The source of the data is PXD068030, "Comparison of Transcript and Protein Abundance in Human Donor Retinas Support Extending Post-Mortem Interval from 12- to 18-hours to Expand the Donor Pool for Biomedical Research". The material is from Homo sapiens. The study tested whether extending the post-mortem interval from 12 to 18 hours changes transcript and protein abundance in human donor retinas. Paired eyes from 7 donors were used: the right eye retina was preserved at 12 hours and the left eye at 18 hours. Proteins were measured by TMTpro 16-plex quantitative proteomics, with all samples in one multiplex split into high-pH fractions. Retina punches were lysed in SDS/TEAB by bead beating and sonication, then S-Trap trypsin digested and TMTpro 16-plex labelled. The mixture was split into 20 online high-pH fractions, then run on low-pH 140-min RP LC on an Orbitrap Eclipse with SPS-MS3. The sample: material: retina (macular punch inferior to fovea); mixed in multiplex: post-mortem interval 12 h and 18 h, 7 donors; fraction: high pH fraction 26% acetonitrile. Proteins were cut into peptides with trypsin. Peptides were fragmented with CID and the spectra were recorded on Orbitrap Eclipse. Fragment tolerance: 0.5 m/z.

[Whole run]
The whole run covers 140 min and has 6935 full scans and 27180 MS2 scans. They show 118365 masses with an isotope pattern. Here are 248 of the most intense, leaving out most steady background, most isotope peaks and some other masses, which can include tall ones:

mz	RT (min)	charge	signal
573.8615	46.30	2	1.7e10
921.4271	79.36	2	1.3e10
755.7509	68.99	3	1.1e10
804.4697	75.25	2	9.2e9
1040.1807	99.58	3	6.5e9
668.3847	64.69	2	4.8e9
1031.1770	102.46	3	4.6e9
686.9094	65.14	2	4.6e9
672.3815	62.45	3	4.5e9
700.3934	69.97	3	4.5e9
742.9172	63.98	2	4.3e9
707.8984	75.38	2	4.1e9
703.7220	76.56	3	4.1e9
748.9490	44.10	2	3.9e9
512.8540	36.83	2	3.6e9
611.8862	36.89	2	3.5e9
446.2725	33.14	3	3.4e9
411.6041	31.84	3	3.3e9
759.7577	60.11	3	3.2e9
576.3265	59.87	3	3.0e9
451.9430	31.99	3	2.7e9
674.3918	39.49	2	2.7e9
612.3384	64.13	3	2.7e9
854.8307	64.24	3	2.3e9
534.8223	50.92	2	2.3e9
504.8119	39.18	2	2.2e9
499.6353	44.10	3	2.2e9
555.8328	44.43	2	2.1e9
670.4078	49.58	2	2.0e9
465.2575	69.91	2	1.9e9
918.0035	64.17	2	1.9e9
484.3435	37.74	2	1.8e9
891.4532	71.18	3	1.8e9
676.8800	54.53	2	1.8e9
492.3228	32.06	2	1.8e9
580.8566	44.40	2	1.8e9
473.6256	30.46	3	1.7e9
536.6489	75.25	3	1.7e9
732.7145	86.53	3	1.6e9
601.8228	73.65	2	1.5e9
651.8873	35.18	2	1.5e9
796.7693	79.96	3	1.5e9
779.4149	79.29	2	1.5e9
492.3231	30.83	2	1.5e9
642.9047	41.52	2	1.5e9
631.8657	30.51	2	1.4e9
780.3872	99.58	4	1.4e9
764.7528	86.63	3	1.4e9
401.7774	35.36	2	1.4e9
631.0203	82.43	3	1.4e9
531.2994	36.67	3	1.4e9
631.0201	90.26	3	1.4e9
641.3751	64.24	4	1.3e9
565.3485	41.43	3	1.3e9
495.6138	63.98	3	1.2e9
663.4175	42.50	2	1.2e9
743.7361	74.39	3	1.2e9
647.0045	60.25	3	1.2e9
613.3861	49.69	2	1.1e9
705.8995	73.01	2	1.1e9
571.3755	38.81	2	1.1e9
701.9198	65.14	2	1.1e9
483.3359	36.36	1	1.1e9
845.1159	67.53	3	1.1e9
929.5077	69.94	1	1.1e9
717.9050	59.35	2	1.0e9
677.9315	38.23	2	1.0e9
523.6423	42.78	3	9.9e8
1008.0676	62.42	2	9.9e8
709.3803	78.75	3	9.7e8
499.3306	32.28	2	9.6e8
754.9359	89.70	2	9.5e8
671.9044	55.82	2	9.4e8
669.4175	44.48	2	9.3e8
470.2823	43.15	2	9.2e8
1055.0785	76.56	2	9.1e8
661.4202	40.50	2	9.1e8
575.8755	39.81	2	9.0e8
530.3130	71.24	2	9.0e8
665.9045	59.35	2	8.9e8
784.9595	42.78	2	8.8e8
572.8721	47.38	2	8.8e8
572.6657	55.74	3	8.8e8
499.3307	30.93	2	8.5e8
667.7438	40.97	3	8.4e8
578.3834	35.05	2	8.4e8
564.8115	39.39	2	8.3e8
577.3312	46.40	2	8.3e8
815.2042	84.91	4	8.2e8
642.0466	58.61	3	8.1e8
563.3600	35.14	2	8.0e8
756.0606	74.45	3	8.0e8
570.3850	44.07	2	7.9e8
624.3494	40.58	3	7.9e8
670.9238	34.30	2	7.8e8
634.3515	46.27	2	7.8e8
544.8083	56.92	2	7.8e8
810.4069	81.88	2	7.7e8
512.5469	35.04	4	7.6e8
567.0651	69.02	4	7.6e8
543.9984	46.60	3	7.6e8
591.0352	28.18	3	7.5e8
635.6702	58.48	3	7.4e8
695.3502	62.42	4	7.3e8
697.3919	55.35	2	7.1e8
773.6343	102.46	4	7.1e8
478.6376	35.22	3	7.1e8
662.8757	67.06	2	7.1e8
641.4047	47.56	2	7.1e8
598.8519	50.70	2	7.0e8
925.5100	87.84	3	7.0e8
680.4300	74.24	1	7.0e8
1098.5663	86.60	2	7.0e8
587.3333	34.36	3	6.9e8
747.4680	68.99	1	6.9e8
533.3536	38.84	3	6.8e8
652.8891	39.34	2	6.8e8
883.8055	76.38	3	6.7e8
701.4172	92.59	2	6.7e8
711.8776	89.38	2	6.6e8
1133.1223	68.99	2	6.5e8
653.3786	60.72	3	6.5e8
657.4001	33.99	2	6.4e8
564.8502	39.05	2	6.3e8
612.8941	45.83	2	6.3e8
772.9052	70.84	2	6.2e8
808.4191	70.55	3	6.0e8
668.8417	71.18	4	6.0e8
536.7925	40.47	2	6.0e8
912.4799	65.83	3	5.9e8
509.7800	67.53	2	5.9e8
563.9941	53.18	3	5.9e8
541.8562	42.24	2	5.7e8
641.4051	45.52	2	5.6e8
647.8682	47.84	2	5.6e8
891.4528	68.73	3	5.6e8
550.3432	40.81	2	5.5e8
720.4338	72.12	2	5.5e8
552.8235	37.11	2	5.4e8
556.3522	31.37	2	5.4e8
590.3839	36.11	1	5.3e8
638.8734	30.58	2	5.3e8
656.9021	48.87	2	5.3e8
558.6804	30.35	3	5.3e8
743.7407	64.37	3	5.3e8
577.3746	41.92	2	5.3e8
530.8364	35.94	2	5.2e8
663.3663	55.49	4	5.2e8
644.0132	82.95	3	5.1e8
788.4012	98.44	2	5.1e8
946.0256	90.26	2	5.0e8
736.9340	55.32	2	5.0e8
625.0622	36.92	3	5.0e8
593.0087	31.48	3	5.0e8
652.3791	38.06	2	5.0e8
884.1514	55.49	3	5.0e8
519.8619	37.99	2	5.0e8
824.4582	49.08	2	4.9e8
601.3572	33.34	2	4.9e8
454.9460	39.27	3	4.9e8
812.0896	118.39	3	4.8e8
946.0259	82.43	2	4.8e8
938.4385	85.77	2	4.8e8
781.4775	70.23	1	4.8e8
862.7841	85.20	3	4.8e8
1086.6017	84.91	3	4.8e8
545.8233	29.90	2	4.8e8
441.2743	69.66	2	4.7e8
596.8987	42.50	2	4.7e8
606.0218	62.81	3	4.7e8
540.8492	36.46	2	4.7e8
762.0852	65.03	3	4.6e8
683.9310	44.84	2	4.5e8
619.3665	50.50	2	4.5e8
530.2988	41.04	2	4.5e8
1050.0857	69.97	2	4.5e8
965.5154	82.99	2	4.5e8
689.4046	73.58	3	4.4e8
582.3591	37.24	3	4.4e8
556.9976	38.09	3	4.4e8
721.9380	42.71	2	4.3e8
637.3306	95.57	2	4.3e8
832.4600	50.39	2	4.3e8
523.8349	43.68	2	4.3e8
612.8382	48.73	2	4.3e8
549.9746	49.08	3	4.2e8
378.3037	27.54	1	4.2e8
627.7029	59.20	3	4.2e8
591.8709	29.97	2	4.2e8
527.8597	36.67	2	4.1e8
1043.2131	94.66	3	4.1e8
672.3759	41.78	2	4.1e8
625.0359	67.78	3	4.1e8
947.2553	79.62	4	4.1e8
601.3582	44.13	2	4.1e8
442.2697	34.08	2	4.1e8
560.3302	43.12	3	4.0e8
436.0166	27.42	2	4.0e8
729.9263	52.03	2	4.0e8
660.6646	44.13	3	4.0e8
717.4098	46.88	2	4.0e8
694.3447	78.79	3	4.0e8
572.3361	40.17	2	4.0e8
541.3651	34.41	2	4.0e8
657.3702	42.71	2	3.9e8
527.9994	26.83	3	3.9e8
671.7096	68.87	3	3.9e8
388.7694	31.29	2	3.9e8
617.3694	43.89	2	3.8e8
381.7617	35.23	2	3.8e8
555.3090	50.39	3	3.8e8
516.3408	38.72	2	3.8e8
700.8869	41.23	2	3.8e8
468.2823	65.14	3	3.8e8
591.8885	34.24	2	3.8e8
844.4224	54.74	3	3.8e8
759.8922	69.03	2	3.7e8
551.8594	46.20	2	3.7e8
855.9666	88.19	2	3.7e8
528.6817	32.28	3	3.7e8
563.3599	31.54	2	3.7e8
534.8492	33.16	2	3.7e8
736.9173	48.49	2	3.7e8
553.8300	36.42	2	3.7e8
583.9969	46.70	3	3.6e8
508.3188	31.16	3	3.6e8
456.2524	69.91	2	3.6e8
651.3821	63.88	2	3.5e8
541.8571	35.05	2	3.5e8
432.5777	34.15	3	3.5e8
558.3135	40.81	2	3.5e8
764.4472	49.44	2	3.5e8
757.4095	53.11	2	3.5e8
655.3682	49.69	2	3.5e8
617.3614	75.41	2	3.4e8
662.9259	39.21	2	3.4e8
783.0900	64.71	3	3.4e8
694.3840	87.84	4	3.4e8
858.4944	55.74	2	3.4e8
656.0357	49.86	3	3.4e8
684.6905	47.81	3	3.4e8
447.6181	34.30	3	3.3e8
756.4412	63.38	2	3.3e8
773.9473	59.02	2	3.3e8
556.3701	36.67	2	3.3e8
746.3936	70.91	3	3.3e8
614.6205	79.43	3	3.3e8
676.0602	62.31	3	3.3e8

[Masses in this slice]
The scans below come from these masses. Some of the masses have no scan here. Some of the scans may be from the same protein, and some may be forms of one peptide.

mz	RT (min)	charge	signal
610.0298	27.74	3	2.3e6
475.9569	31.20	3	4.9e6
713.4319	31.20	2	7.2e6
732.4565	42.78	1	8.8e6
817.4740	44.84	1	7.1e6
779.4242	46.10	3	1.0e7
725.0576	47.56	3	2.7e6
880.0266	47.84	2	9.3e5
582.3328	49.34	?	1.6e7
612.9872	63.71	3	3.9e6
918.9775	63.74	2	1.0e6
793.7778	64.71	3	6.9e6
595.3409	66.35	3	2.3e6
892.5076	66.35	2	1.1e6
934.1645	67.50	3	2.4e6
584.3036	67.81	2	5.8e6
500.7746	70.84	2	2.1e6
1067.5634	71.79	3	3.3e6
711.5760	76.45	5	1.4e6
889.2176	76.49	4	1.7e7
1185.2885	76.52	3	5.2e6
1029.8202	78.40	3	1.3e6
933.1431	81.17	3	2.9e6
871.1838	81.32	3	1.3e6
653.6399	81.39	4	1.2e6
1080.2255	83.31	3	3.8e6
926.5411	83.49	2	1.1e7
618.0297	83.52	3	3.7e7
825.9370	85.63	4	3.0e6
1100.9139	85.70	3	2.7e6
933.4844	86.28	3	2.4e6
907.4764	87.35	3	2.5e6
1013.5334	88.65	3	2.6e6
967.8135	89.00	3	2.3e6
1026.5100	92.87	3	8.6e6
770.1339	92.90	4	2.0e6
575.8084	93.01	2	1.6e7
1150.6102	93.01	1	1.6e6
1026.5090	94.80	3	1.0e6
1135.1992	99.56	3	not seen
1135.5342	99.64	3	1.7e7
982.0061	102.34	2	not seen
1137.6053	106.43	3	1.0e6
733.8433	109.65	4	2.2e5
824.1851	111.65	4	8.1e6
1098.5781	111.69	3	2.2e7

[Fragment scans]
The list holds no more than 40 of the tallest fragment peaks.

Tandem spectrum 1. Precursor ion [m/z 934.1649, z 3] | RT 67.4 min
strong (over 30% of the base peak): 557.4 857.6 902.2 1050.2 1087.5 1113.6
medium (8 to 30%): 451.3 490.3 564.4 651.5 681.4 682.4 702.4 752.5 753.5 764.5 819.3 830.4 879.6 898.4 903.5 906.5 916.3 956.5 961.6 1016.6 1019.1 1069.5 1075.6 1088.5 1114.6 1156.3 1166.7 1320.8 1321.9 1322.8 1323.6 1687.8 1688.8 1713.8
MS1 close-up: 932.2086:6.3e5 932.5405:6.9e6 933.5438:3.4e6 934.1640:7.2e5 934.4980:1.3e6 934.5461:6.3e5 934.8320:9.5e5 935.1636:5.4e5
Best match: [+304.2071]-NAPDGAGSLPC[+57.0215]TELPHDLSLK[+304.2071] [near certain]
Explained peaks:
  451.3 y1
  490.3 b2
  557.4 y7^2+
  564.4 y2
  651.5 y3
  681.4 y16^3+
  702.4 b4
  764.5 y4
  830.4 b6
  857.6 y12^2+
  879.6 y5
  956.5 b8-18
  961.6 b16^2+
  1016.6 y6
  1019.1 b17^2+
  1050.2 y17^2+
  1069.5 b9-18
  1075.6 b18^2+
  1087.5 b9
  1088.5 b9 M+1
  1113.6 y7
  1114.6 y7 M+1
  1156.3 y19^2+
  1166.7 b20-18^2+ or b10-18
  1687.8 b14
  1688.8 b14 M+1
  1713.8 y12

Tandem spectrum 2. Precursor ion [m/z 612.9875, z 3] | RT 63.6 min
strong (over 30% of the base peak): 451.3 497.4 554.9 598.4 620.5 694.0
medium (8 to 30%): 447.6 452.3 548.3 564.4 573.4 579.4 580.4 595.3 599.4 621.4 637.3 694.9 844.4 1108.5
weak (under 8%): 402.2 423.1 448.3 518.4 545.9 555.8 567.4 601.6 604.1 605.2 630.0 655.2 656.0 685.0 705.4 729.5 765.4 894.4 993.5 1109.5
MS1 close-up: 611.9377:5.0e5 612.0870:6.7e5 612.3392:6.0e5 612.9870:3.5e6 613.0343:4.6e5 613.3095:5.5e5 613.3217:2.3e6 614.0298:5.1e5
Best match: [+304.2071]-NVSC[+57.0215]EVDMFK[+304.2071] [near certain]
Explained peaks:
  447.6 b5^2+
  451.3 y1
  452.3 y1 M+1
  497.4 b6^2+
  518.4 b2
  545.9 b7-18^2+
  554.9 b7^2+
  598.4 y2
  599.4 y2 M+1
  620.5 b8^2+
  694.0 b9^2+
  729.5 y3
  765.4 b4
  844.4 y4
  894.4 b5
  993.5 b6
  1108.5 b7
  1109.5 b7 M+1

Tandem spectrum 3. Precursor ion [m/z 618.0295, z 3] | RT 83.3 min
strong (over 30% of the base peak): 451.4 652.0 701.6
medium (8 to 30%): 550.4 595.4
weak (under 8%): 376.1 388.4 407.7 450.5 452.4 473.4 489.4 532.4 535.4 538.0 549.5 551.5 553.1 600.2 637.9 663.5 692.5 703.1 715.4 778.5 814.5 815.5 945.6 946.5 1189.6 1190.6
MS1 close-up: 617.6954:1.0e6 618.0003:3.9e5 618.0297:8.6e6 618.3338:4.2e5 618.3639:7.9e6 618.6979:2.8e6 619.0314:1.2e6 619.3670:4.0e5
Best match: [+304.2071]-LAPEVMEDLVK[+304.2071] [near certain]
Explained peaks:
  451.4 y1
  452.4 y1 M+1
  473.4 b6^2+
  489.4 b2
  538.0 b7^2+
  550.4 y2
  551.5 y2 M+1
  595.4 b8^2+
  652.0 b9^2+
  701.6 b10^2+
  715.4 b4
  814.5 b5
  815.5 b5 M+1
  945.6 b6
  1189.6 b8
  1190.6 b8 M+1

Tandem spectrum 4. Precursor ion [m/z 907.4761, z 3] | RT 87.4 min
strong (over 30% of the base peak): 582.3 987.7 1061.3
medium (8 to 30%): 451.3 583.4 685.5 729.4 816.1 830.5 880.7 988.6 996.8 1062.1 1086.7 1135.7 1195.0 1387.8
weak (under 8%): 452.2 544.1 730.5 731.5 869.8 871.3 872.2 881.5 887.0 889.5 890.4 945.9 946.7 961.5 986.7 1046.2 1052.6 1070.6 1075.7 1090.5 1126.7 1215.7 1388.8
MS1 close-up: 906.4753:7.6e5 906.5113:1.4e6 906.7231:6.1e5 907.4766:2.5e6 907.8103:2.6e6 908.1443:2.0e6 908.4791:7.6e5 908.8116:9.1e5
Best match: [+304.2071]-LALEQQVETANEEMTFMK[+304.2071] [near certain]
Explained peaks:
  451.3 y1
  452.2 y1 M+1
  582.3 y2
  583.4 y2 M+1
  685.5 b10-18^2+
  729.4 y3
  730.5 y3 M+1
  731.5 b4
  816.1 b12^2+
  830.5 y4
  880.7 b13^2+
  945.9 b14^2+
  961.5 y5
  987.7 b15-18^2+ or b6
  996.8 b15^2+
  1061.3 b16-18^2+
  1086.7 b7
  1090.5 y6
  1126.7 b17-18^2+
  1135.7 b17^2+
  1215.7 b8
  1387.8 b10
  1388.8 b10 M+1

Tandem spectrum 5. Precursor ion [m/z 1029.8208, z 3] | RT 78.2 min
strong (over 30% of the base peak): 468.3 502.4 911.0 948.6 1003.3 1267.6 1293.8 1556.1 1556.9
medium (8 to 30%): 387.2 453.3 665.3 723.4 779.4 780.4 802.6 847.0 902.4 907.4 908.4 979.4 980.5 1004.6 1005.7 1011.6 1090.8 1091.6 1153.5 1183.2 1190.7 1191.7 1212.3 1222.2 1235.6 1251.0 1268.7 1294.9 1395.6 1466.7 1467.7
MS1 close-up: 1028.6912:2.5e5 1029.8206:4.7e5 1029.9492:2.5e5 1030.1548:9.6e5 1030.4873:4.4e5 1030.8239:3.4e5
Best match: [+304.2071]-YPGTPADFNPGSLAC[+57.0215]SQLQNYDPDR [near certain]
Explained peaks:
  387.2 y3
  468.3 b1
  502.4 y4
  665.3 y5
  723.4 b4
  779.4 y6
  780.4 y6 M+1
  802.6 b13-18^2+ or b5-18
  847.0 b14^2+
  907.4 y7
  911.0 y16^2+
  1153.5 b8
  1183.2 y21^2+
  1212.3 b20^2+
  1235.6 y10
  1267.6 b9
  1268.7 b9 M+1
  1293.8 b21^2+
  1395.6 y11
  1466.7 y12
  1467.7 y12 M+1

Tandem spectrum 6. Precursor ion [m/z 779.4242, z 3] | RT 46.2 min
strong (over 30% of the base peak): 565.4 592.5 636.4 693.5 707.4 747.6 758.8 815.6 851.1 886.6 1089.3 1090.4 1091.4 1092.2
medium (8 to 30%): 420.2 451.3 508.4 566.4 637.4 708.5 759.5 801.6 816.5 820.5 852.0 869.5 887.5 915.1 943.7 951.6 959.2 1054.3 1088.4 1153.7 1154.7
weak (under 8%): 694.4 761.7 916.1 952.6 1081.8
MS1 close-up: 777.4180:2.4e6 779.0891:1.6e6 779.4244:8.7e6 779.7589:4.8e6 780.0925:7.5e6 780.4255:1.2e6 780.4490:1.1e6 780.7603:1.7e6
Best match: [+304.2071]-DSK[+304.2071]EDSDMLAAGGK[+304.2071] [near certain]
Explained peaks:
  420.2 b1
  451.3 y1
  508.4 y2
  565.4 y3
  566.4 y3 M+1
  592.5 b5^2+
  636.4 y4
  637.4 y4 M+1
  693.5 b7^2+
  707.4 y5
  708.5 y5 M+1
  758.8 b8^2+
  815.6 b9^2+
  820.5 y6
  851.1 b10^2+
  886.6 b11^2+
  915.1 b12^2+
  943.7 b13^2+
  951.6 y7
  952.6 y7 M+1
  959.2 y13^2+
  1153.7 y9
  1154.7 y9 M+1

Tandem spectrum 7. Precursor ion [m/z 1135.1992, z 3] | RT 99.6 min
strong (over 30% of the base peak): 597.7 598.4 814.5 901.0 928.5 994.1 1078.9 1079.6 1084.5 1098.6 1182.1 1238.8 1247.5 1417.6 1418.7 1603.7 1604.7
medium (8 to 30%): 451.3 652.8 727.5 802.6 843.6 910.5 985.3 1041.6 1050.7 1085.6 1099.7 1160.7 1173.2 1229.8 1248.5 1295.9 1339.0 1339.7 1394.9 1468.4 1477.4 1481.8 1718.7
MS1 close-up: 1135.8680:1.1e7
Best match: [+304.2071]-WDEDSFYGLWDTNDEQGLNSEFK[+304.2071] [near certain]
Explained peaks:
  451.3 y1
  598.4 y2
  652.8 b8^2+
  727.5 y3
  802.6 b10^2+
  814.5 y4
  843.6 y12^2+
  901.0 y13^2+
  910.5 b12^2+ or y5-18
  928.5 y5
  994.1 y14^2+
  1041.6 y6
  1050.7 y15^2+
  1078.9 y16^2+
  1084.5 b6
  1085.6 b6 M+1
  1098.6 y7
  1099.7 y7 M+1
  1160.7 y17^2+
  1173.2 b17-18^2+
  1182.1 b17^2+
  1229.8 b18-18^2+
  1238.8 b18^2+
  1247.5 b7
  1248.5 b7 M+1
  1295.9 b19^2+
  1339.0 b20^2+
  1417.6 b9
  1418.7 b9 M+1
  1468.4 b22-18^2+
  1477.4 b22^2+
  1603.7 b10
  1604.7 b10 M+1
  1718.7 b11

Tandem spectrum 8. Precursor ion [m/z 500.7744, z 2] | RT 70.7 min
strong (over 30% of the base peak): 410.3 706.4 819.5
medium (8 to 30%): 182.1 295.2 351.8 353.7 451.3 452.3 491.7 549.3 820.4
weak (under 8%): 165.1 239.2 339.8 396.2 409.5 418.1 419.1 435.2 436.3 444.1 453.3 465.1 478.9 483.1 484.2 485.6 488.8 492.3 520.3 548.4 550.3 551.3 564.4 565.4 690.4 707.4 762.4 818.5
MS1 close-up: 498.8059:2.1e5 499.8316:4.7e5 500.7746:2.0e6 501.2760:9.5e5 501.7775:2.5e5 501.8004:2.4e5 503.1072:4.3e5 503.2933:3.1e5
Best match: [+304.2071]-FVGPGGY [very likely]
Explained peaks:
  165.1 y1-17
  182.1 y1
  452.3 b1
  453.3 b1 M+1
  491.7 p-18^2+
  549.3 y6
  550.3 y6 M+1
  762.4 b5
  819.5 b6
  820.4 b6 M+1

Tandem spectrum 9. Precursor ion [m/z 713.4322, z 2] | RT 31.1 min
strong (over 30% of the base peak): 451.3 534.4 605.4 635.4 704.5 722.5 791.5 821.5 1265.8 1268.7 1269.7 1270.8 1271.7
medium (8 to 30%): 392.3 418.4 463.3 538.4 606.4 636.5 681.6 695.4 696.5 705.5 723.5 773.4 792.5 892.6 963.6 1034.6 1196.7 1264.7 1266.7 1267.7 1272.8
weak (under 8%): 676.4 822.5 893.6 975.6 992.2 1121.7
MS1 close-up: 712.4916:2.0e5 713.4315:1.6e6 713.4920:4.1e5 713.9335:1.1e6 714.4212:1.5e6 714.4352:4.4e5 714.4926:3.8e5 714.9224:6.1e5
Best match: [+304.2071]-SAAAVSPSK[+304.2071] [near certain]
Explained peaks:
  392.3 b1
  451.3 y1
  463.3 b2
  534.4 b3
  538.4 y2
  605.4 b4
  606.4 b4 M+1
  635.4 y3
  636.5 y3 M+1
  676.4 a5
  722.5 y4
  723.5 y4 M+1
  773.4 b6-18
  791.5 b6
  792.5 b6 M+1
  821.5 y5
  822.5 y5 M+1
  892.6 y6
  893.6 y6 M+1
  963.6 y7
  975.6 b8
  1034.6 y8

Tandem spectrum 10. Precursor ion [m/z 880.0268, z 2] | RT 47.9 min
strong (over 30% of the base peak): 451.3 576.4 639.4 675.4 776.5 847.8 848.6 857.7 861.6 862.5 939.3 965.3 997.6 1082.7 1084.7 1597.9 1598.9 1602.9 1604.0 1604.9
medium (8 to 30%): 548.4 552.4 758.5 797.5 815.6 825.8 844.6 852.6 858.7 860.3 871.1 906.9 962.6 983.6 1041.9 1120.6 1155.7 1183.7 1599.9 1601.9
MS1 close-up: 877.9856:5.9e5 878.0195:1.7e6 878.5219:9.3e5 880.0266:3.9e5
Best match: [+304.2071]-GTLVTVSSASTK[+304.2071] [near certain]
Explained peaks:
  451.3 y1
  548.4 a3
  552.4 y2
  576.4 b3
  639.4 y3
  675.4 b4
  758.5 b5-18
  776.5 b5
  797.5 y5
  871.1 p-18^2+
  962.6 b7
  983.6 y7
  1084.7 y8
  1120.6 b9
  1183.7 y9

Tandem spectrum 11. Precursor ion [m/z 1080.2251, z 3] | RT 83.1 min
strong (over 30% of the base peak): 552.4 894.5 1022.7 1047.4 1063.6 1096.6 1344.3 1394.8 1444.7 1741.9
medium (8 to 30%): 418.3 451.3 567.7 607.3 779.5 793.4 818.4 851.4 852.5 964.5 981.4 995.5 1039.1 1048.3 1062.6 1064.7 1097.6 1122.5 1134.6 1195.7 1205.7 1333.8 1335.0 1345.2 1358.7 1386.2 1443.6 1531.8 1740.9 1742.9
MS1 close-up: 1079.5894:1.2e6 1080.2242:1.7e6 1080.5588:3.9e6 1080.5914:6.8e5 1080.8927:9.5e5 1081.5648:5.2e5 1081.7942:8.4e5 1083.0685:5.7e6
Best match: [+304.2071]-TSNPFLVAAQDSETDYVTTDNLTK[+304.2071] [near certain]
Explained peaks:
  451.3 y1
  552.4 y2
  607.3 b3
  779.5 y4
  851.4 b5
  852.5 y12^2+
  894.5 y5
  964.5 b6
  995.5 y6
  1022.7 b16^2+
  1063.6 b7
  1064.7 b7 M+1
  1096.6 y7
  1097.6 y7 M+1
  1122.5 b18^2+
  1134.6 b8
  1195.7 y8
  1205.7 b9
  1333.8 b10
  1335.0 b10 M+1
  1344.3 b22^2+
  1358.7 y9
  1394.8 b23^2+

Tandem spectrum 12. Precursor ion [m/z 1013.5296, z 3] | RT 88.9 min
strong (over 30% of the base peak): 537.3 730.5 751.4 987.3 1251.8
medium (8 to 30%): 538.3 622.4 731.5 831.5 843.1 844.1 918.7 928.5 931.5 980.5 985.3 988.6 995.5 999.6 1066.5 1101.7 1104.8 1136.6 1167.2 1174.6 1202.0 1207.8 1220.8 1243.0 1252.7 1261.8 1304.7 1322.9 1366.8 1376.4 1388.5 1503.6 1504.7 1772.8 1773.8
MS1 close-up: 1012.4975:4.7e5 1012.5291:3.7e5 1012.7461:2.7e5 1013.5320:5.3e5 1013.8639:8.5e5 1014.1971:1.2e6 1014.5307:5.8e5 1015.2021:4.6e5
Best match: [+304.2071]-SAAPVPTAPAAGAPLMDFGNDFVPPAPR [very likely]
Explained peaks:
  537.3 y5
  538.3 y5 M+1
  730.5 b5
  731.5 b5 M+1
  928.5 b7
  995.5 y9-17
  999.6 b8
  1202.0 b22^2+
  1220.8 b11-18
  1251.8 b23^2+
  1366.8 b13

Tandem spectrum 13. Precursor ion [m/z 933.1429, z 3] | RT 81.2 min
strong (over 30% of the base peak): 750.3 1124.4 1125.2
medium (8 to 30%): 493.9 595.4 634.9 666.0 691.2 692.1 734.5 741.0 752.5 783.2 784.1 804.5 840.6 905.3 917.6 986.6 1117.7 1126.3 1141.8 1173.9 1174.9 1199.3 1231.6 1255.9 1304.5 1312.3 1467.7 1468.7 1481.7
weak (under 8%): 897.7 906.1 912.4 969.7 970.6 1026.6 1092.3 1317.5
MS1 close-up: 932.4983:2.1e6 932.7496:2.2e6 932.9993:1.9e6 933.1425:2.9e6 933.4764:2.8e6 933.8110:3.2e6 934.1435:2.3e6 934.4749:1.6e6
Best match: [+304.2071]-LEEQLSINVYDYNC[+57.0215]HVDLIR [near certain]
Explained peaks:
  595.4 y9^2+
  734.5 y11^2+ or y6-18
  752.5 y6
  784.1 y12^2+
  804.5 b4
  897.7 y14^2+
  912.4 y7
  917.6 b5
  986.6 b6-18
  1026.6 y8
  1092.3 b15^2+
  1117.7 b7
  1141.8 b16^2+
  1199.3 b17^2+
  1231.6 b8
  1255.9 b18^2+
  1304.5 y10
  1312.3 b19^2+
  1467.7 y11
  1468.7 y11 M+1

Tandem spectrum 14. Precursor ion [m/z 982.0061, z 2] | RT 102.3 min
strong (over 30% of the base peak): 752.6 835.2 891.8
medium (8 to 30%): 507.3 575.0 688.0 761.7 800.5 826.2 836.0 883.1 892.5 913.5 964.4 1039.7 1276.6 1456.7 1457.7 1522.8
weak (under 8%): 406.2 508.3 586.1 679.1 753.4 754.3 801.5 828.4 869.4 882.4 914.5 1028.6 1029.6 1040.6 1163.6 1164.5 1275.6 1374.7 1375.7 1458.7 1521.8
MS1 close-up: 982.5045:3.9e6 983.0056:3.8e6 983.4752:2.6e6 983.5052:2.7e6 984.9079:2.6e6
Best match: [+304.2071]-TTPPVLDSDGSFFLY [very likely]
Explained peaks:
  406.2 b1
  507.3 b2
  508.3 b2 M+1
  800.5 b5
  801.5 b5 M+1
  913.5 b6
  914.5 b6 M+1
  1028.6 b7
  1029.6 b7 M+1
  1163.6 y10
  1164.5 y10 M+1
  1374.7 b11
  1456.7 y13
  1521.8 b12

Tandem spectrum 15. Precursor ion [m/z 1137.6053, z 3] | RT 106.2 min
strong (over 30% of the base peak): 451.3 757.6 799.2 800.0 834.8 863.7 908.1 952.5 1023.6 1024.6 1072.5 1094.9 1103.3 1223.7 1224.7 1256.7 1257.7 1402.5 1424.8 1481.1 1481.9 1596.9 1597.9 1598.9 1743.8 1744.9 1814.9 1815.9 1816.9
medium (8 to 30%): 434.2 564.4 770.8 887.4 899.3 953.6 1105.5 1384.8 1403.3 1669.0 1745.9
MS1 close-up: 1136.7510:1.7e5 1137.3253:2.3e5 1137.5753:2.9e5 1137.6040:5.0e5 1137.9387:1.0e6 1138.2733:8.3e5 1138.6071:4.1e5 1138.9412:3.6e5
Best match: [+304.2071]-EPENINAALQETEAPYISIAC[+57.0215]DLIK[+304.2071] [near certain]
Explained peaks:
  434.2 b1
  451.3 y1
  564.4 y2
  799.2 y11^2+ or b12-18^2+
  834.8 y12^2+
  863.7 b13-18^2+
  887.4 b5
  899.3 y13^2+ or b14-18^2+
  908.1 b14^2+
  952.5 y5
  953.6 y5 M+1
  1023.6 y6
  1024.6 y6 M+1
  1072.5 b7
  1094.9 b17^2+
  1223.7 y8
  1224.7 y8 M+1
  1256.7 b9
  1384.8 b10
  1481.1 b24^2+
  1596.9 y11
  1743.8 b13
  1744.9 b13 M+1
  1814.9 b14

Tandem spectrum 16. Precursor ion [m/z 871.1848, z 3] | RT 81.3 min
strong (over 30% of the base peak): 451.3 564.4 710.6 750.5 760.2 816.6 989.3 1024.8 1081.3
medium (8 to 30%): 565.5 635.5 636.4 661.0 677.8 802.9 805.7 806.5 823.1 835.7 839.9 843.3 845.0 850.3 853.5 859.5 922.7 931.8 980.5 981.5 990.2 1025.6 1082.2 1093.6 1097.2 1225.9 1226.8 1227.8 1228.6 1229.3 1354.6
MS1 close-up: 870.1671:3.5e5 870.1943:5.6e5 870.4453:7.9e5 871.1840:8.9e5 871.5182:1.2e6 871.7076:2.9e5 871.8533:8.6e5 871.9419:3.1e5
Best match: [+304.2071]-DK[+304.2071]PELEVVLTEDALK[+304.2071] [near certain]
Explained peaks:
  451.3 y1
  564.4 y2
  565.5 y2 M+1
  635.5 y3
  636.4 y3 M+1
  661.0 b6^2+
  710.6 b7^2+
  750.5 y4
  760.2 b8^2+
  816.6 b9^2+
  823.1 y12-18^2+
  922.7 b11-18^2+
  931.8 b11^2+
  980.5 y6
  981.5 y6 M+1
  989.3 b12^2+
  1024.8 b13^2+
  1081.3 b14^2+
  1093.6 y7

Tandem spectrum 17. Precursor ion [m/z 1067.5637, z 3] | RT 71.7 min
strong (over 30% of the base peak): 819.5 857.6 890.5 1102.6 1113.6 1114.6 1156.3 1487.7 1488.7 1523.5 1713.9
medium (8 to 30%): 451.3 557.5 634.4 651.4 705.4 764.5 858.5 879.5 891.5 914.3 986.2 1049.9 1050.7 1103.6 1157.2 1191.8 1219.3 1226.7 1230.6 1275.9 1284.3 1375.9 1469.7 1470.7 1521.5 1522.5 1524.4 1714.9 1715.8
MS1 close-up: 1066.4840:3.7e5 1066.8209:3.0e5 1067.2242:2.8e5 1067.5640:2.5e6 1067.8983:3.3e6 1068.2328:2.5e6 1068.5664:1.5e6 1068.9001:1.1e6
Compared with scan 1, the neutral mass is about 400.20 Da heavier. Shared peaks include that scan's y4, y5, y7, y7^2+, y12, y12^2+, y17^2+ and y19^2+. Moved by the same mass, divided by the ion's charge: scan 1's b2 to 890.5 (b6 here), b4 to 1102.6 (b8 here), b6 to 1230.6 (b10 here), b9 to 1487.7 (b13 here), b17^2+ to 1219.3 (b21^2+ here).
Best match: [+304.2071]-SEIANAPDGAGSLPC[+57.0215]TELPHDLSLK[+304.2071] [near certain]
Explained peaks:
  451.3 y1
  557.5 y7^2+
  634.4 b3
  651.4 y3
  705.4 b4
  764.5 y4
  819.5 b5
  857.6 y12^2+
  879.5 y5
  890.5 b6
  891.5 b6 M+1
  914.3 y13^2+
  986.2 y15^2+
  1049.9 y17^2+
  1102.6 b8
  1103.6 b8 M+1
  1113.6 y7
  1114.6 y7 M+1
  1156.3 y19^2+
  1191.8 y20^2+
  1219.3 b21^2+
  1226.7 y8
  1230.6 b10
  1275.9 b22^2+
  1284.3 y22^2+
  1375.9 b24^2+
  1469.7 b13-18
  1470.7 b13-18 M+1
  1487.7 b13
  1488.7 b13 M+1
  1713.9 y12
  1714.9 y12 M+1

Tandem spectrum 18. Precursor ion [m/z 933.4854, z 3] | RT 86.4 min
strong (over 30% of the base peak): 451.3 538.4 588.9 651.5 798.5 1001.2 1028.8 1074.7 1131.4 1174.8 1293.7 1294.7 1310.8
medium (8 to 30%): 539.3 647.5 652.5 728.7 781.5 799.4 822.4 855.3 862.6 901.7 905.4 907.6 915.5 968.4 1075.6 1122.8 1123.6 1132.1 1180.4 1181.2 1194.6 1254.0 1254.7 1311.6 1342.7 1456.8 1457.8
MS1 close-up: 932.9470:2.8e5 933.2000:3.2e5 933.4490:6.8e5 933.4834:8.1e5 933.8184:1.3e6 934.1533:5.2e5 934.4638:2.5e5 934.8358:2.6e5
Best match: [+304.2071]-QMEELSTAVYSNDDLFISK[+304.2071] [near certain]
Explained peaks:
  451.3 y1
  538.4 y2
  539.3 y2 M+1
  647.5 b9^2+
  651.5 y3
  652.5 y3 M+1
  728.7 b10^2+
  781.5 y4-17
  798.5 y4
  799.4 y4 M+1
  822.4 b4
  1001.2 b15^2+
  1074.7 b16^2+
  1123.6 b7 or y7-18
  1131.4 b17^2+
  1174.8 b18^2+
  1194.6 b8
  1293.7 b9
  1294.7 b9 M+1
  1342.7 y9
  1456.8 b10
  1457.8 b10 M+1

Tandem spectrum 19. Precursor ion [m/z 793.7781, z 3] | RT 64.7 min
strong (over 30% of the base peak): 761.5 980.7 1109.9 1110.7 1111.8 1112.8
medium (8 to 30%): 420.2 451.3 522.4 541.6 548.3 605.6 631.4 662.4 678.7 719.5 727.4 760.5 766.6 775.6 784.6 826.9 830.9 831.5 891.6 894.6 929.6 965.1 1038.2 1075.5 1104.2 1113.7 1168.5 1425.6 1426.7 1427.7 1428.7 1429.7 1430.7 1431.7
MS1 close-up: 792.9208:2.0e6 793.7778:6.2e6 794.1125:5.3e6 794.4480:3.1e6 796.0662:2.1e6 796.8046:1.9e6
Best match: [+304.2071]-N[+0.9840]K[+304.2071]DDQITLDEFK[+304.2071] [near certain]
Explained peaks:
  420.2 b1
  451.3 y1
  541.6 b4^2+
  662.4 b6^2+
  727.4 y3
  760.5 b8-18^2+
  826.9 b9^2+
  891.6 b10^2+
  965.1 b11^2+
  980.7 y11^2+

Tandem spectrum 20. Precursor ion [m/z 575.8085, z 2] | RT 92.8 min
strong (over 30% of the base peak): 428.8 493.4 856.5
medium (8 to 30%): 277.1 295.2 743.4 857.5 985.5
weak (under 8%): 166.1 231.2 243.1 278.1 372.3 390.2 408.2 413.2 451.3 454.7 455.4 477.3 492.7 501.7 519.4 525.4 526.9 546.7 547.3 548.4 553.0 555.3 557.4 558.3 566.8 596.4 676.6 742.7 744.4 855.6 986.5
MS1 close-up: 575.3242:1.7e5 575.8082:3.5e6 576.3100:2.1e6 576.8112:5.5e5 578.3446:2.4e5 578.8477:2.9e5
Best match: [+304.2071]-GYAFIEF [near certain]
Explained peaks:
  166.1 y1
  277.1 y2-18
  295.2 y2
  390.2 y3-18
  408.2 y3
  525.4 b2
  566.8 p-18^2+
  596.4 b3
  743.4 b4
  744.4 b4 M+1
  856.5 b5
  857.5 b5 M+1
  985.5 b6
  986.5 b6 M+1

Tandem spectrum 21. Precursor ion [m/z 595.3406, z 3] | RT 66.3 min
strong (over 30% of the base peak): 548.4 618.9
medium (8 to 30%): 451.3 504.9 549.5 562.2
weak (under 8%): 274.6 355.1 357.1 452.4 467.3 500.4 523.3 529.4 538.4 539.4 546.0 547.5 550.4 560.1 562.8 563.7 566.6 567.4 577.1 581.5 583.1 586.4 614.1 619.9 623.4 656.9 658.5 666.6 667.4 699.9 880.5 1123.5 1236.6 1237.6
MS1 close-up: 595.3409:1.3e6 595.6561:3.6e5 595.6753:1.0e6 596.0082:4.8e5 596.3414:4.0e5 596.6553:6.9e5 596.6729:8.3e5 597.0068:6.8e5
Best match: [+304.2071]-LEFGEENLPK[+304.2071] [near certain]
Explained peaks:
  451.3 y1
  452.4 y1 M+1
  504.9 b6^2+
  529.4 b2-18
  546.0 y7^2+
  547.5 b2
  548.4 y2
  549.5 y2 M+1
  562.2 b7^2+
  618.9 b8^2+
  658.5 b9-18^2+
  667.4 b9^2+
  880.5 b5
  1123.5 b7
  1236.6 b8

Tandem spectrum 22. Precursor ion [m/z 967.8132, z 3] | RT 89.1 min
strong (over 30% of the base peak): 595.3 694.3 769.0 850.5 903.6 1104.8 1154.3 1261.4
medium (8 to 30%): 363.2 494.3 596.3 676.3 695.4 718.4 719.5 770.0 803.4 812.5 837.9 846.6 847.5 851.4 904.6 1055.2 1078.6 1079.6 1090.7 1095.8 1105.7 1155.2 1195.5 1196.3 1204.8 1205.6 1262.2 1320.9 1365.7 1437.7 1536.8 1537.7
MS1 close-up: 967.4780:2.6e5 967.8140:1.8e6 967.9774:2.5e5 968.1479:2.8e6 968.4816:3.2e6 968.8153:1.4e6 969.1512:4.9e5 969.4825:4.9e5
Best match: [+304.2071]-AENVQSC[+57.0215]DTQVSSLLDGVVTMTSR [near certain]
Explained peaks:
  363.2 y3
  494.3 y4
  595.3 y5
  596.3 y5 M+1
  676.3 y6-18
  694.3 y6
  695.4 y6 M+1
  718.4 b4
  769.0 b11^2+
  803.4 b12-18^2+
  812.5 b12^2+
  846.6 b5
  850.5 y8
  851.4 y8 M+1
  903.6 b14-18^2+
  1055.2 b17^2+
  1078.6 y10
  1079.6 y10 M+1
  1095.8 b18-18^2+
  1104.8 b18^2+
  1154.3 b19^2+
  1204.8 b20^2+
  1261.4 b21-18^2+
  1320.9 b22^2+
  1365.7 y13
  1437.7 b10
  1536.8 b11
  1537.7 b11 M+1

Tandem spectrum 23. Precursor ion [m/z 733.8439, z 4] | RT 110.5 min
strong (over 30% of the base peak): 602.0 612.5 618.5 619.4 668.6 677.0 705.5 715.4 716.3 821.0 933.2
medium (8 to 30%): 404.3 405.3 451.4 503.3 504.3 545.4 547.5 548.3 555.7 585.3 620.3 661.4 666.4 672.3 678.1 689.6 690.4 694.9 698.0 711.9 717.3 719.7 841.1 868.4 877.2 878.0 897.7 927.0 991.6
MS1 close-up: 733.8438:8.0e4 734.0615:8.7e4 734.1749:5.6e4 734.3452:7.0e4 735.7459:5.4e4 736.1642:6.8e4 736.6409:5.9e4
Best match: [+304.2071]-ELHDM[+15.9949]FVDMAMLVESQGEM[+15.9949]IDR [likely] / [+304.2071]-ELHDMFVDMAM[+15.9949]LVESQGEM[+15.9949]IDR [long shot] / [+304.2071]-ELHDMFVDM[+15.9949]AMLVESQGEM[+15.9949]IDR [long shot]
Explained peaks (first sequence):
  547.5 b6^2+ or b2
  666.4 b3-18
  821.0 b11^2+
  927.0 b13^2+
  991.6 b14^2+

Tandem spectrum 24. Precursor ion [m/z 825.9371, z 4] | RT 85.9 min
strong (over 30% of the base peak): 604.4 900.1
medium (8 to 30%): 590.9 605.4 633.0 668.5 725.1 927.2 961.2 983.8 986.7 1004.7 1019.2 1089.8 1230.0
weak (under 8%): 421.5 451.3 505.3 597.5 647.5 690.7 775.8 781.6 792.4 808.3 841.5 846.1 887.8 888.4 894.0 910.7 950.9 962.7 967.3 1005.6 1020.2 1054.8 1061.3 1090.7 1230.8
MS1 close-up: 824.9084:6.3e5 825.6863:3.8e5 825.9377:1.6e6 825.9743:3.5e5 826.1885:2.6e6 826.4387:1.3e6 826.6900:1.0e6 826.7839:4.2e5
Best match: [+304.2071]-TVVPC[+57.0215]DFGLSTEEILAADDK[+304.2071]ELNR [near certain]
Explained peaks:
  505.3 b2
  590.9 b8^2+
  597.5 y7^2+
  604.4 b3
  605.4 b3 M+1
  633.0 y8^2+
  668.5 y9^2+
  725.1 y10^2+
  781.6 y11^2+
  846.1 y12^2+
  900.1 y21^3+
  910.7 y13^2+
  927.2 b14^2+
  961.2 y14^2+
  983.8 b15^2+
  1004.7 y15^2+
  1019.2 b16^2+
  1054.8 b17^2+
  1061.3 y16^2+
  1089.8 y17^2+

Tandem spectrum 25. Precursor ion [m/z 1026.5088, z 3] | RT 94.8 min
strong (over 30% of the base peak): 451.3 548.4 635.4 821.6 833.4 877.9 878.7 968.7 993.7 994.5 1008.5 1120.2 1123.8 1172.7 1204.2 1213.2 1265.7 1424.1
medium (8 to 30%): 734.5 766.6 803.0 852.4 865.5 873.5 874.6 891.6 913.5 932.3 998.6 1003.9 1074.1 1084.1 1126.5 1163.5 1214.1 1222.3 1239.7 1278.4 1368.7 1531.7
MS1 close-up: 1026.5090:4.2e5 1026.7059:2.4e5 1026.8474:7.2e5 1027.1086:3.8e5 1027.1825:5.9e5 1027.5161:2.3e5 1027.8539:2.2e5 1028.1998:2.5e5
Best match: [+304.2071]-DLTEFSELEYSEMGSSFSVSPK[+304.2071] [near certain]
Explained peaks:
  451.3 y1
  548.4 y2
  635.4 y3
  734.5 y4
  766.6 b10^2+
  821.6 y5
  865.5 b12-18^2+
  874.6 b12^2+
  968.7 y6 or b14^2+
  1120.2 b17-18^2+
  1126.5 b7
  1163.5 b18-18^2+
  1172.7 b18^2+
  1213.2 b19-18^2+
  1222.3 b19^2+
  1239.7 b8
  1265.7 b20^2+
  1368.7 b9
  1531.7 b10

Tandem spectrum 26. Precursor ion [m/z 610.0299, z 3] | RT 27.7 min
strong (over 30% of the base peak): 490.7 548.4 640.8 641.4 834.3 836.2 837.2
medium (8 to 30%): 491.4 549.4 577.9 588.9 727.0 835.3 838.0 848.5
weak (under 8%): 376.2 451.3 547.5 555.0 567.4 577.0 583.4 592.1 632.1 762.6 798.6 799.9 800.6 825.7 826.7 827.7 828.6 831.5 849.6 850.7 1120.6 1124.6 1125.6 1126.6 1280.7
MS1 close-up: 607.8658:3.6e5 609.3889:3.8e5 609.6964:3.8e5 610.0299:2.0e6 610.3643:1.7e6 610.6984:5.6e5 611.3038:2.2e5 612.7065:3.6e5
Best match: [+304.2071]-AGK[+304.2071]N[+0.9840]QGDPK[+304.2071] [very likely]
Explained peaks:
  376.2 b1
  451.3 y1
  490.7 b4^2+
  548.4 y2
  549.4 y2 M+1
  555.0 b5^2+
  583.4 b6^2+
  640.8 b7^2+
  727.0 y8^2+
  831.5 y5-17
  848.5 y5
  849.6 y5 M+1
  1280.7 b7

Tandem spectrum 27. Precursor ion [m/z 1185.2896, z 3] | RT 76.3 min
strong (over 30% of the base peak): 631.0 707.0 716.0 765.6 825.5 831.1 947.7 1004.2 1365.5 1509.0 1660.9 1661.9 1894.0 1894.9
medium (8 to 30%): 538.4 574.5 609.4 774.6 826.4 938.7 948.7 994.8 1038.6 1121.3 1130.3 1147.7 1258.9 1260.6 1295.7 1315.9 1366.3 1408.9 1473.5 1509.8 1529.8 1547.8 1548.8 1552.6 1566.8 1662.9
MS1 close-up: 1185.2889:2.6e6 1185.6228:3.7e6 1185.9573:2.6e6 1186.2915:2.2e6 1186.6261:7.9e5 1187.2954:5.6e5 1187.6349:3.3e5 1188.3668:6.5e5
Best match: [+304.2071]-EHEYLGNLSTVLPTEGTLQENVSEASK[+304.2071] [near certain]
Explained peaks:
  538.4 y2
  574.5 b7^2+
  609.4 y3
  631.0 b8^2+
  774.6 b11^2+
  825.5 y5
  826.4 y5 M+1
  831.1 b12^2+
  947.7 y15^2+
  994.8 b15^2+
  1004.2 y16^2+
  1038.6 y7
  1121.3 b18-18^2+
  1130.3 b18^2+
  1147.7 y19^2+ or b7
  1258.9 b20^2+
  1260.6 b8
  1295.7 y9
  1315.9 b21^2+
  1365.5 b22^2+
  1408.9 b23^2+ or y10
  1473.5 b24^2+
  1509.0 b25^2+
  1509.8 y11
  1529.8 b11-18
  1547.8 b11
  1552.6 b26^2+
  1566.8 y12
  1660.9 b12
  1661.9 b12 M+1
  1894.0 y15
  1894.9 y15 M+1

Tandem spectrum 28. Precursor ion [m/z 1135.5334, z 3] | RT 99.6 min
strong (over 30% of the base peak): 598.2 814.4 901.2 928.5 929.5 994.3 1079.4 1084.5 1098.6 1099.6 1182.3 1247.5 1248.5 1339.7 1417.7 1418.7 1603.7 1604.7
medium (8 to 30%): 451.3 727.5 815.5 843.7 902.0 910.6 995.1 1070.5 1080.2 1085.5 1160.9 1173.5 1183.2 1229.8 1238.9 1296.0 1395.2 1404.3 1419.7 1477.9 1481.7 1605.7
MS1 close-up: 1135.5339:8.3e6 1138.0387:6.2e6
Against scan 7, the neutral mass is about 1.00 Da heavier. Recurring here: that scan's y3, y4, y5, y7, y12^2+, y14^2+, y16^2+ and y17^2+.
Best match: [+304.2071]-WDEDSFYGLWDTN[+0.9840]DEQGLNSEFK[+304.2071] [likely] / [+304.2071]-WDEDSFYGLWDTNDEQ[+0.9840]GLNSEFK[+304.2071] [long shot] / [+304.2071]-WDEDSFYGLWDTNDEQGLNSEFK[+304.2071] at M+1 [long shot]
Explained peaks (first sequence):
  451.3 y1
  598.2 y2
  727.5 y3
  814.4 y4
  815.5 y4 M+1
  843.7 y12^2+
  901.2 y13^2+ or b12-18^2+
  910.6 b12^2+
  928.5 y5
  929.5 y5 M+1
  994.3 y14^2+
  1070.5 y16-18^2+
  1079.4 y16^2+
  1084.5 b6
  1085.5 b6 M+1
  1098.6 y7
  1099.6 y7 M+1
  1160.9 y17^2+
  1173.5 b17-18^2+
  1182.3 b17^2+
  1238.9 b18^2+
  1247.5 b7
  1248.5 b7 M+1
  1296.0 b19^2+
  1339.7 b20^2+
  1395.2 b21-18^2+
  1404.3 b21^2+
  1417.7 b9
  1477.9 b22^2+
  1603.7 b10

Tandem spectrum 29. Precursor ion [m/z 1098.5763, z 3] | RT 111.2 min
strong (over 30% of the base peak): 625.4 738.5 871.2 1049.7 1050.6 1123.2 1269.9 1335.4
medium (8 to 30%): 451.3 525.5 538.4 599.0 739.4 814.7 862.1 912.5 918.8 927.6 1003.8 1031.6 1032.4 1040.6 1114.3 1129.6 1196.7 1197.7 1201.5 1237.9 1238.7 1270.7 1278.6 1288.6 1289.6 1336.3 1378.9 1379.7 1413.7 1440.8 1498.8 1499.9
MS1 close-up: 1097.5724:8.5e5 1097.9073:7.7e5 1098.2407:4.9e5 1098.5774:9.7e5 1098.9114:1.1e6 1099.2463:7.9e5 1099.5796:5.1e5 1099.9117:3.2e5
Best match: [+304.2071]-ETETFSDSSPIEIIDEFPTLISSK[+304.2071] [near certain]
Explained peaks:
  451.3 y1
  525.5 y7^2+
  538.4 y2
  599.0 y8^2+
  625.4 y3
  738.5 y4
  739.4 y4 M+1
  814.7 b12^2+
  862.1 b13-18^2+
  871.2 b13^2+
  912.5 b5
  927.6 b14^2+
  1003.8 y15^2+
  1031.6 y7-18
  1040.6 b16-18^2+
  1049.7 y7
  1050.6 y7 M+1
  1123.2 b17^2+
  1196.7 y8
  1197.7 y8 M+1
  1201.5 b8
  1269.9 b20-18^2+
  1278.6 b20^2+
  1288.6 b9
  1289.6 b9 M+1
  1335.4 b21^2+
  1378.9 b22^2+
  1440.8 y10
  1498.8 b11
  1499.9 b11 M+1

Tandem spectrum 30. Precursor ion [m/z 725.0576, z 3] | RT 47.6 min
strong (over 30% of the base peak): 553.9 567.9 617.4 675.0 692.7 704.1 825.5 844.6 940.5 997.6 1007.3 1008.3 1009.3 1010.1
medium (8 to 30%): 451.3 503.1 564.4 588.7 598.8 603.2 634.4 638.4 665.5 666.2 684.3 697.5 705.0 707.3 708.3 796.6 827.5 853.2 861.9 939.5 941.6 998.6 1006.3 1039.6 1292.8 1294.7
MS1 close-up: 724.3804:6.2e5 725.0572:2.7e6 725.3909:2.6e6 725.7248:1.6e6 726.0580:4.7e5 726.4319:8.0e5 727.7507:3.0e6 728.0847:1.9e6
Best match: [+304.2071]-YSNSALGHVN[+0.9840]C[+57.0215]TIK[+304.2071] [very likely]
Explained peaks:
  451.3 y1
  564.4 y2
  567.9 b8^2+
  588.7 y7^2+
  617.4 y8^2+ or b9^2+
  665.5 y3
  675.0 b10^2+
  796.6 b12-18^2+
  825.5 y4
  827.5 b5
  861.9 b13^2+
  940.5 y5 or b6
  997.6 b7
  998.6 b7 M+1
  1039.6 y6

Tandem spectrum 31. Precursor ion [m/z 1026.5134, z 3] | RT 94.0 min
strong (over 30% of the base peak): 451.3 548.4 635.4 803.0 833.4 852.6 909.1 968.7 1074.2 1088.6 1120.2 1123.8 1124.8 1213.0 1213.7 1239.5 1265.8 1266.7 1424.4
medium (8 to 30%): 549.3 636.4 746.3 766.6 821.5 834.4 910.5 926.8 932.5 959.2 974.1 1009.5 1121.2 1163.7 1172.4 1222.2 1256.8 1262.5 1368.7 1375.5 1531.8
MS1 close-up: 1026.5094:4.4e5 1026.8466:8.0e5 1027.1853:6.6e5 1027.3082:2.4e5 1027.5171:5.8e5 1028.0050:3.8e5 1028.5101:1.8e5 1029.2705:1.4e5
The same precursor as scan 25. Recurring here: scan 25's b10^2+, b18^2+, b19^2+, b20^2+, y1, y2, y3 and y5.
Best match: [+304.2071]-DLTEFSELEYSEMGSSFSVSPK[+304.2071] [very likely]
Explained peaks:
  451.3 y1
  548.4 y2
  549.3 y2 M+1
  635.4 y3
  636.4 y3 M+1
  766.6 b10^2+
  821.5 y5
  910.5 b5
  968.7 y6 or b14^2+
  1120.2 b17-18^2+
  1163.7 b18-18^2+
  1172.4 b18^2+
  1213.0 b19-18^2+
  1222.2 b19^2+
  1256.8 b20-18^2+
  1265.8 b20^2+
  1368.7 b9
  1531.8 b10

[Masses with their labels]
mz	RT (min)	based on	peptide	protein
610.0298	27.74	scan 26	[+304.2071]-AGK[+304.2071]N[+0.9840]QGDPK[+304.2071]	NCL
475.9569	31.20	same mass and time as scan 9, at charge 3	[+304.2071]-SAAAVSPSK[+304.2071]	RTN4
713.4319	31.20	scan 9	[+304.2071]-SAAAVSPSK[+304.2071]	RTN4
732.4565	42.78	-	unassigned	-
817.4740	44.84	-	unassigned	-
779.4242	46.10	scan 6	[+304.2071]-DSK[+304.2071]EDSDMLAAGGK[+304.2071]	RTN4
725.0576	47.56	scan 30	[+304.2071]-YSNSALGHVN[+0.9840]C[+57.0215]TIK[+304.2071]	RTN4
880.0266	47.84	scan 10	[+304.2071]-GTLVTVSSASTK[+304.2071]	Immunoglobulin gamma-1 heavy chain (P0DOX5)
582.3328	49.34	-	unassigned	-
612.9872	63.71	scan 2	[+304.2071]-NVSC[+57.0215]EVDMFK[+304.2071]	PNPT1
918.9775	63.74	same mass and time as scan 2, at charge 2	[+304.2071]-NVSC[+57.0215]EVDMFK[+304.2071]	PNPT1
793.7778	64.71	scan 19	[+304.2071]-N[+0.9840]K[+304.2071]DDQITLDEFK[+304.2071]	VSNL1
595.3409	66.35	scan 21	[+304.2071]-LEFGEENLPK[+304.2071]	AKAP9
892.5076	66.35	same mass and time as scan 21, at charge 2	[+304.2071]-LEFGEENLPK[+304.2071]	AKAP9
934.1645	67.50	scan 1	[+304.2071]-NAPDGAGSLPC[+57.0215]TELPHDLSLK[+304.2071]	RTN4
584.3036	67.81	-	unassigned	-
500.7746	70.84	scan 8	[+304.2071]-FVGPGGY	PNPT1
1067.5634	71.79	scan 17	[+304.2071]-SEIANAPDGAGSLPC[+57.0215]TELPHDLSLK[+304.2071]	RTN4
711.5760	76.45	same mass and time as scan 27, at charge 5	[+304.2071]-EHEYLGNLSTVLPTEGTLQENVSEASK[+304.2071]	RTN4
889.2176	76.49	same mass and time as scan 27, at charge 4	[+304.2071]-EHEYLGNLSTVLPTEGTLQENVSEASK[+304.2071]	RTN4
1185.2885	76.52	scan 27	[+304.2071]-EHEYLGNLSTVLPTEGTLQENVSEASK[+304.2071]	RTN4
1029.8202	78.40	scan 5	[+304.2071]-YPGTPADFNPGSLAC[+57.0215]SQLQNYDPDR	AKAP9
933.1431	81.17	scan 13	[+304.2071]-LEEQLSINVYDYNC[+57.0215]HVDLIR	SART3
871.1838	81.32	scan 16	[+304.2071]-DK[+304.2071]PELEVVLTEDALK[+304.2071]	AKAP9
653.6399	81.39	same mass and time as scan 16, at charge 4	[+304.2071]-DK[+304.2071]PELEVVLTEDALK[+304.2071]	AKAP9
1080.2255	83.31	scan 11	[+304.2071]-TSNPFLVAAQDSETDYVTTDNLTK[+304.2071]	RTN4
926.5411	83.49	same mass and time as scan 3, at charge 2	[+304.2071]-LAPEVMEDLVK[+304.2071]	VSNL1
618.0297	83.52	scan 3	[+304.2071]-LAPEVMEDLVK[+304.2071]	VSNL1
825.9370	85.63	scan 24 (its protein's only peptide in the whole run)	[+304.2071]-TVVPC[+57.0215]DFGLSTEEILAADDK[+304.2071]ELNR	KRI1 (rests on one peptide)
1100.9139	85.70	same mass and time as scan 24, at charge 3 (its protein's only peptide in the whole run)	[+304.2071]-TVVPC[+57.0215]DFGLSTEEILAADDK[+304.2071]ELNR	KRI1 (rests on one peptide)
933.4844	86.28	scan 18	[+304.2071]-QMEELSTAVYSNDDLFISK[+304.2071]	RTN4
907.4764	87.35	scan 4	[+304.2071]-LALEQQVETANEEMTFMK[+304.2071]	AKAP9
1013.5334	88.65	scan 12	[+304.2071]-SAAPVPTAPAAGAPLMDFGNDFVPPAPR	RTN4
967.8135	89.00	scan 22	[+304.2071]-AENVQSC[+57.0215]DTQVSSLLDGVVTMTSR	AKAP9
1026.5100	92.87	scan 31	[+304.2071]-DLTEFSELEYSEMGSSFSVSPK[+304.2071]	RTN4
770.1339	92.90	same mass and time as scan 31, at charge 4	[+304.2071]-DLTEFSELEYSEMGSSFSVSPK[+304.2071]	RTN4
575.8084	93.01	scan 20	[+304.2071]-GYAFIEF	NCL
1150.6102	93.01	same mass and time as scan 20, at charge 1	[+304.2071]-GYAFIEF	NCL
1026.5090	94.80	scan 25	[+304.2071]-DLTEFSELEYSEMGSSFSVSPK[+304.2071]	RTN4
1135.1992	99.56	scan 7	[+304.2071]-WDEDSFYGLWDTNDEQGLNSEFK[+304.2071]	YLPM1
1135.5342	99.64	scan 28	[+304.2071]-WDEDSFYGLWDTN[+0.9840]DEQGLNSEFK[+304.2071] (modification uncertain)	YLPM1
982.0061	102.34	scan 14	[+304.2071]-TTPPVLDSDGSFFLY	Immunoglobulin gamma-1 heavy chain (P0DOX5) (or a close relative)
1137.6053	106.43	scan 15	[+304.2071]-EPENINAALQETEAPYISIAC[+57.0215]DLIK[+304.2071]	RTN4
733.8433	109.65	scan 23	[+304.2071]-ELHDM[+15.9949]FVDMAMLVESQGEM[+15.9949]IDR (site uncertain)	STX1B
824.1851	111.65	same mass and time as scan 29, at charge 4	[+304.2071]-ETETFSDSSPIEIIDEFPTLISSK[+304.2071]	RTN4
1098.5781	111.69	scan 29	[+304.2071]-ETETFSDSSPIEIIDEFPTLISSK[+304.2071]	RTN4

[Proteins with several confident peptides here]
- Scans 1, 6, 9, 11, 12, 15, 17, 18, 25, 27, 29, 30 and 31: 12 peptides of Reticulon-4 (RTN4, Q9NQC3). These scans cover residues 64-91, 124-132, 248-274, 288-309, 398-411, 514-537, 679-703, 831-849, 855-878, 898-922 and 1091-1104 of its 1192 residues.
- Scans 2 and 8: 2 peptides of Polyribonucleotide nucleotidyltransferase 1, mitochondrial (PNPT1, Q8TCS8). These scans cover residues 369-378 and 620-626 of its 783 residues.
- Scans 3 and 19: 2 peptides of Visinin-like protein 1 (VSNL1, P62760). These scans cover residues 8-18 and 161-172 of its 191 residues.
- Scans 4, 5, 16, 21 and 22: 5 peptides of A-kinase anchor protein 9 (AKAP9, Q99996). These scans cover residues 1006-1029, 1290-1299, 2396-2413, 2461-2475 and 3850-3874 of its 3907 residues.
- Scans 10 and 14: 2 peptides of Immunoglobulin gamma-1 heavy chain (P0DOX5). These scans cover residues 112-123 and 395-409 of its 449 residues. 1 of the peptides could also come from a close relative.
- Scans 20 and 26: 2 peptides of Nucleolin (NCL, P19338). These scans cover residues 7-15 and 524-530 of its 710 residues.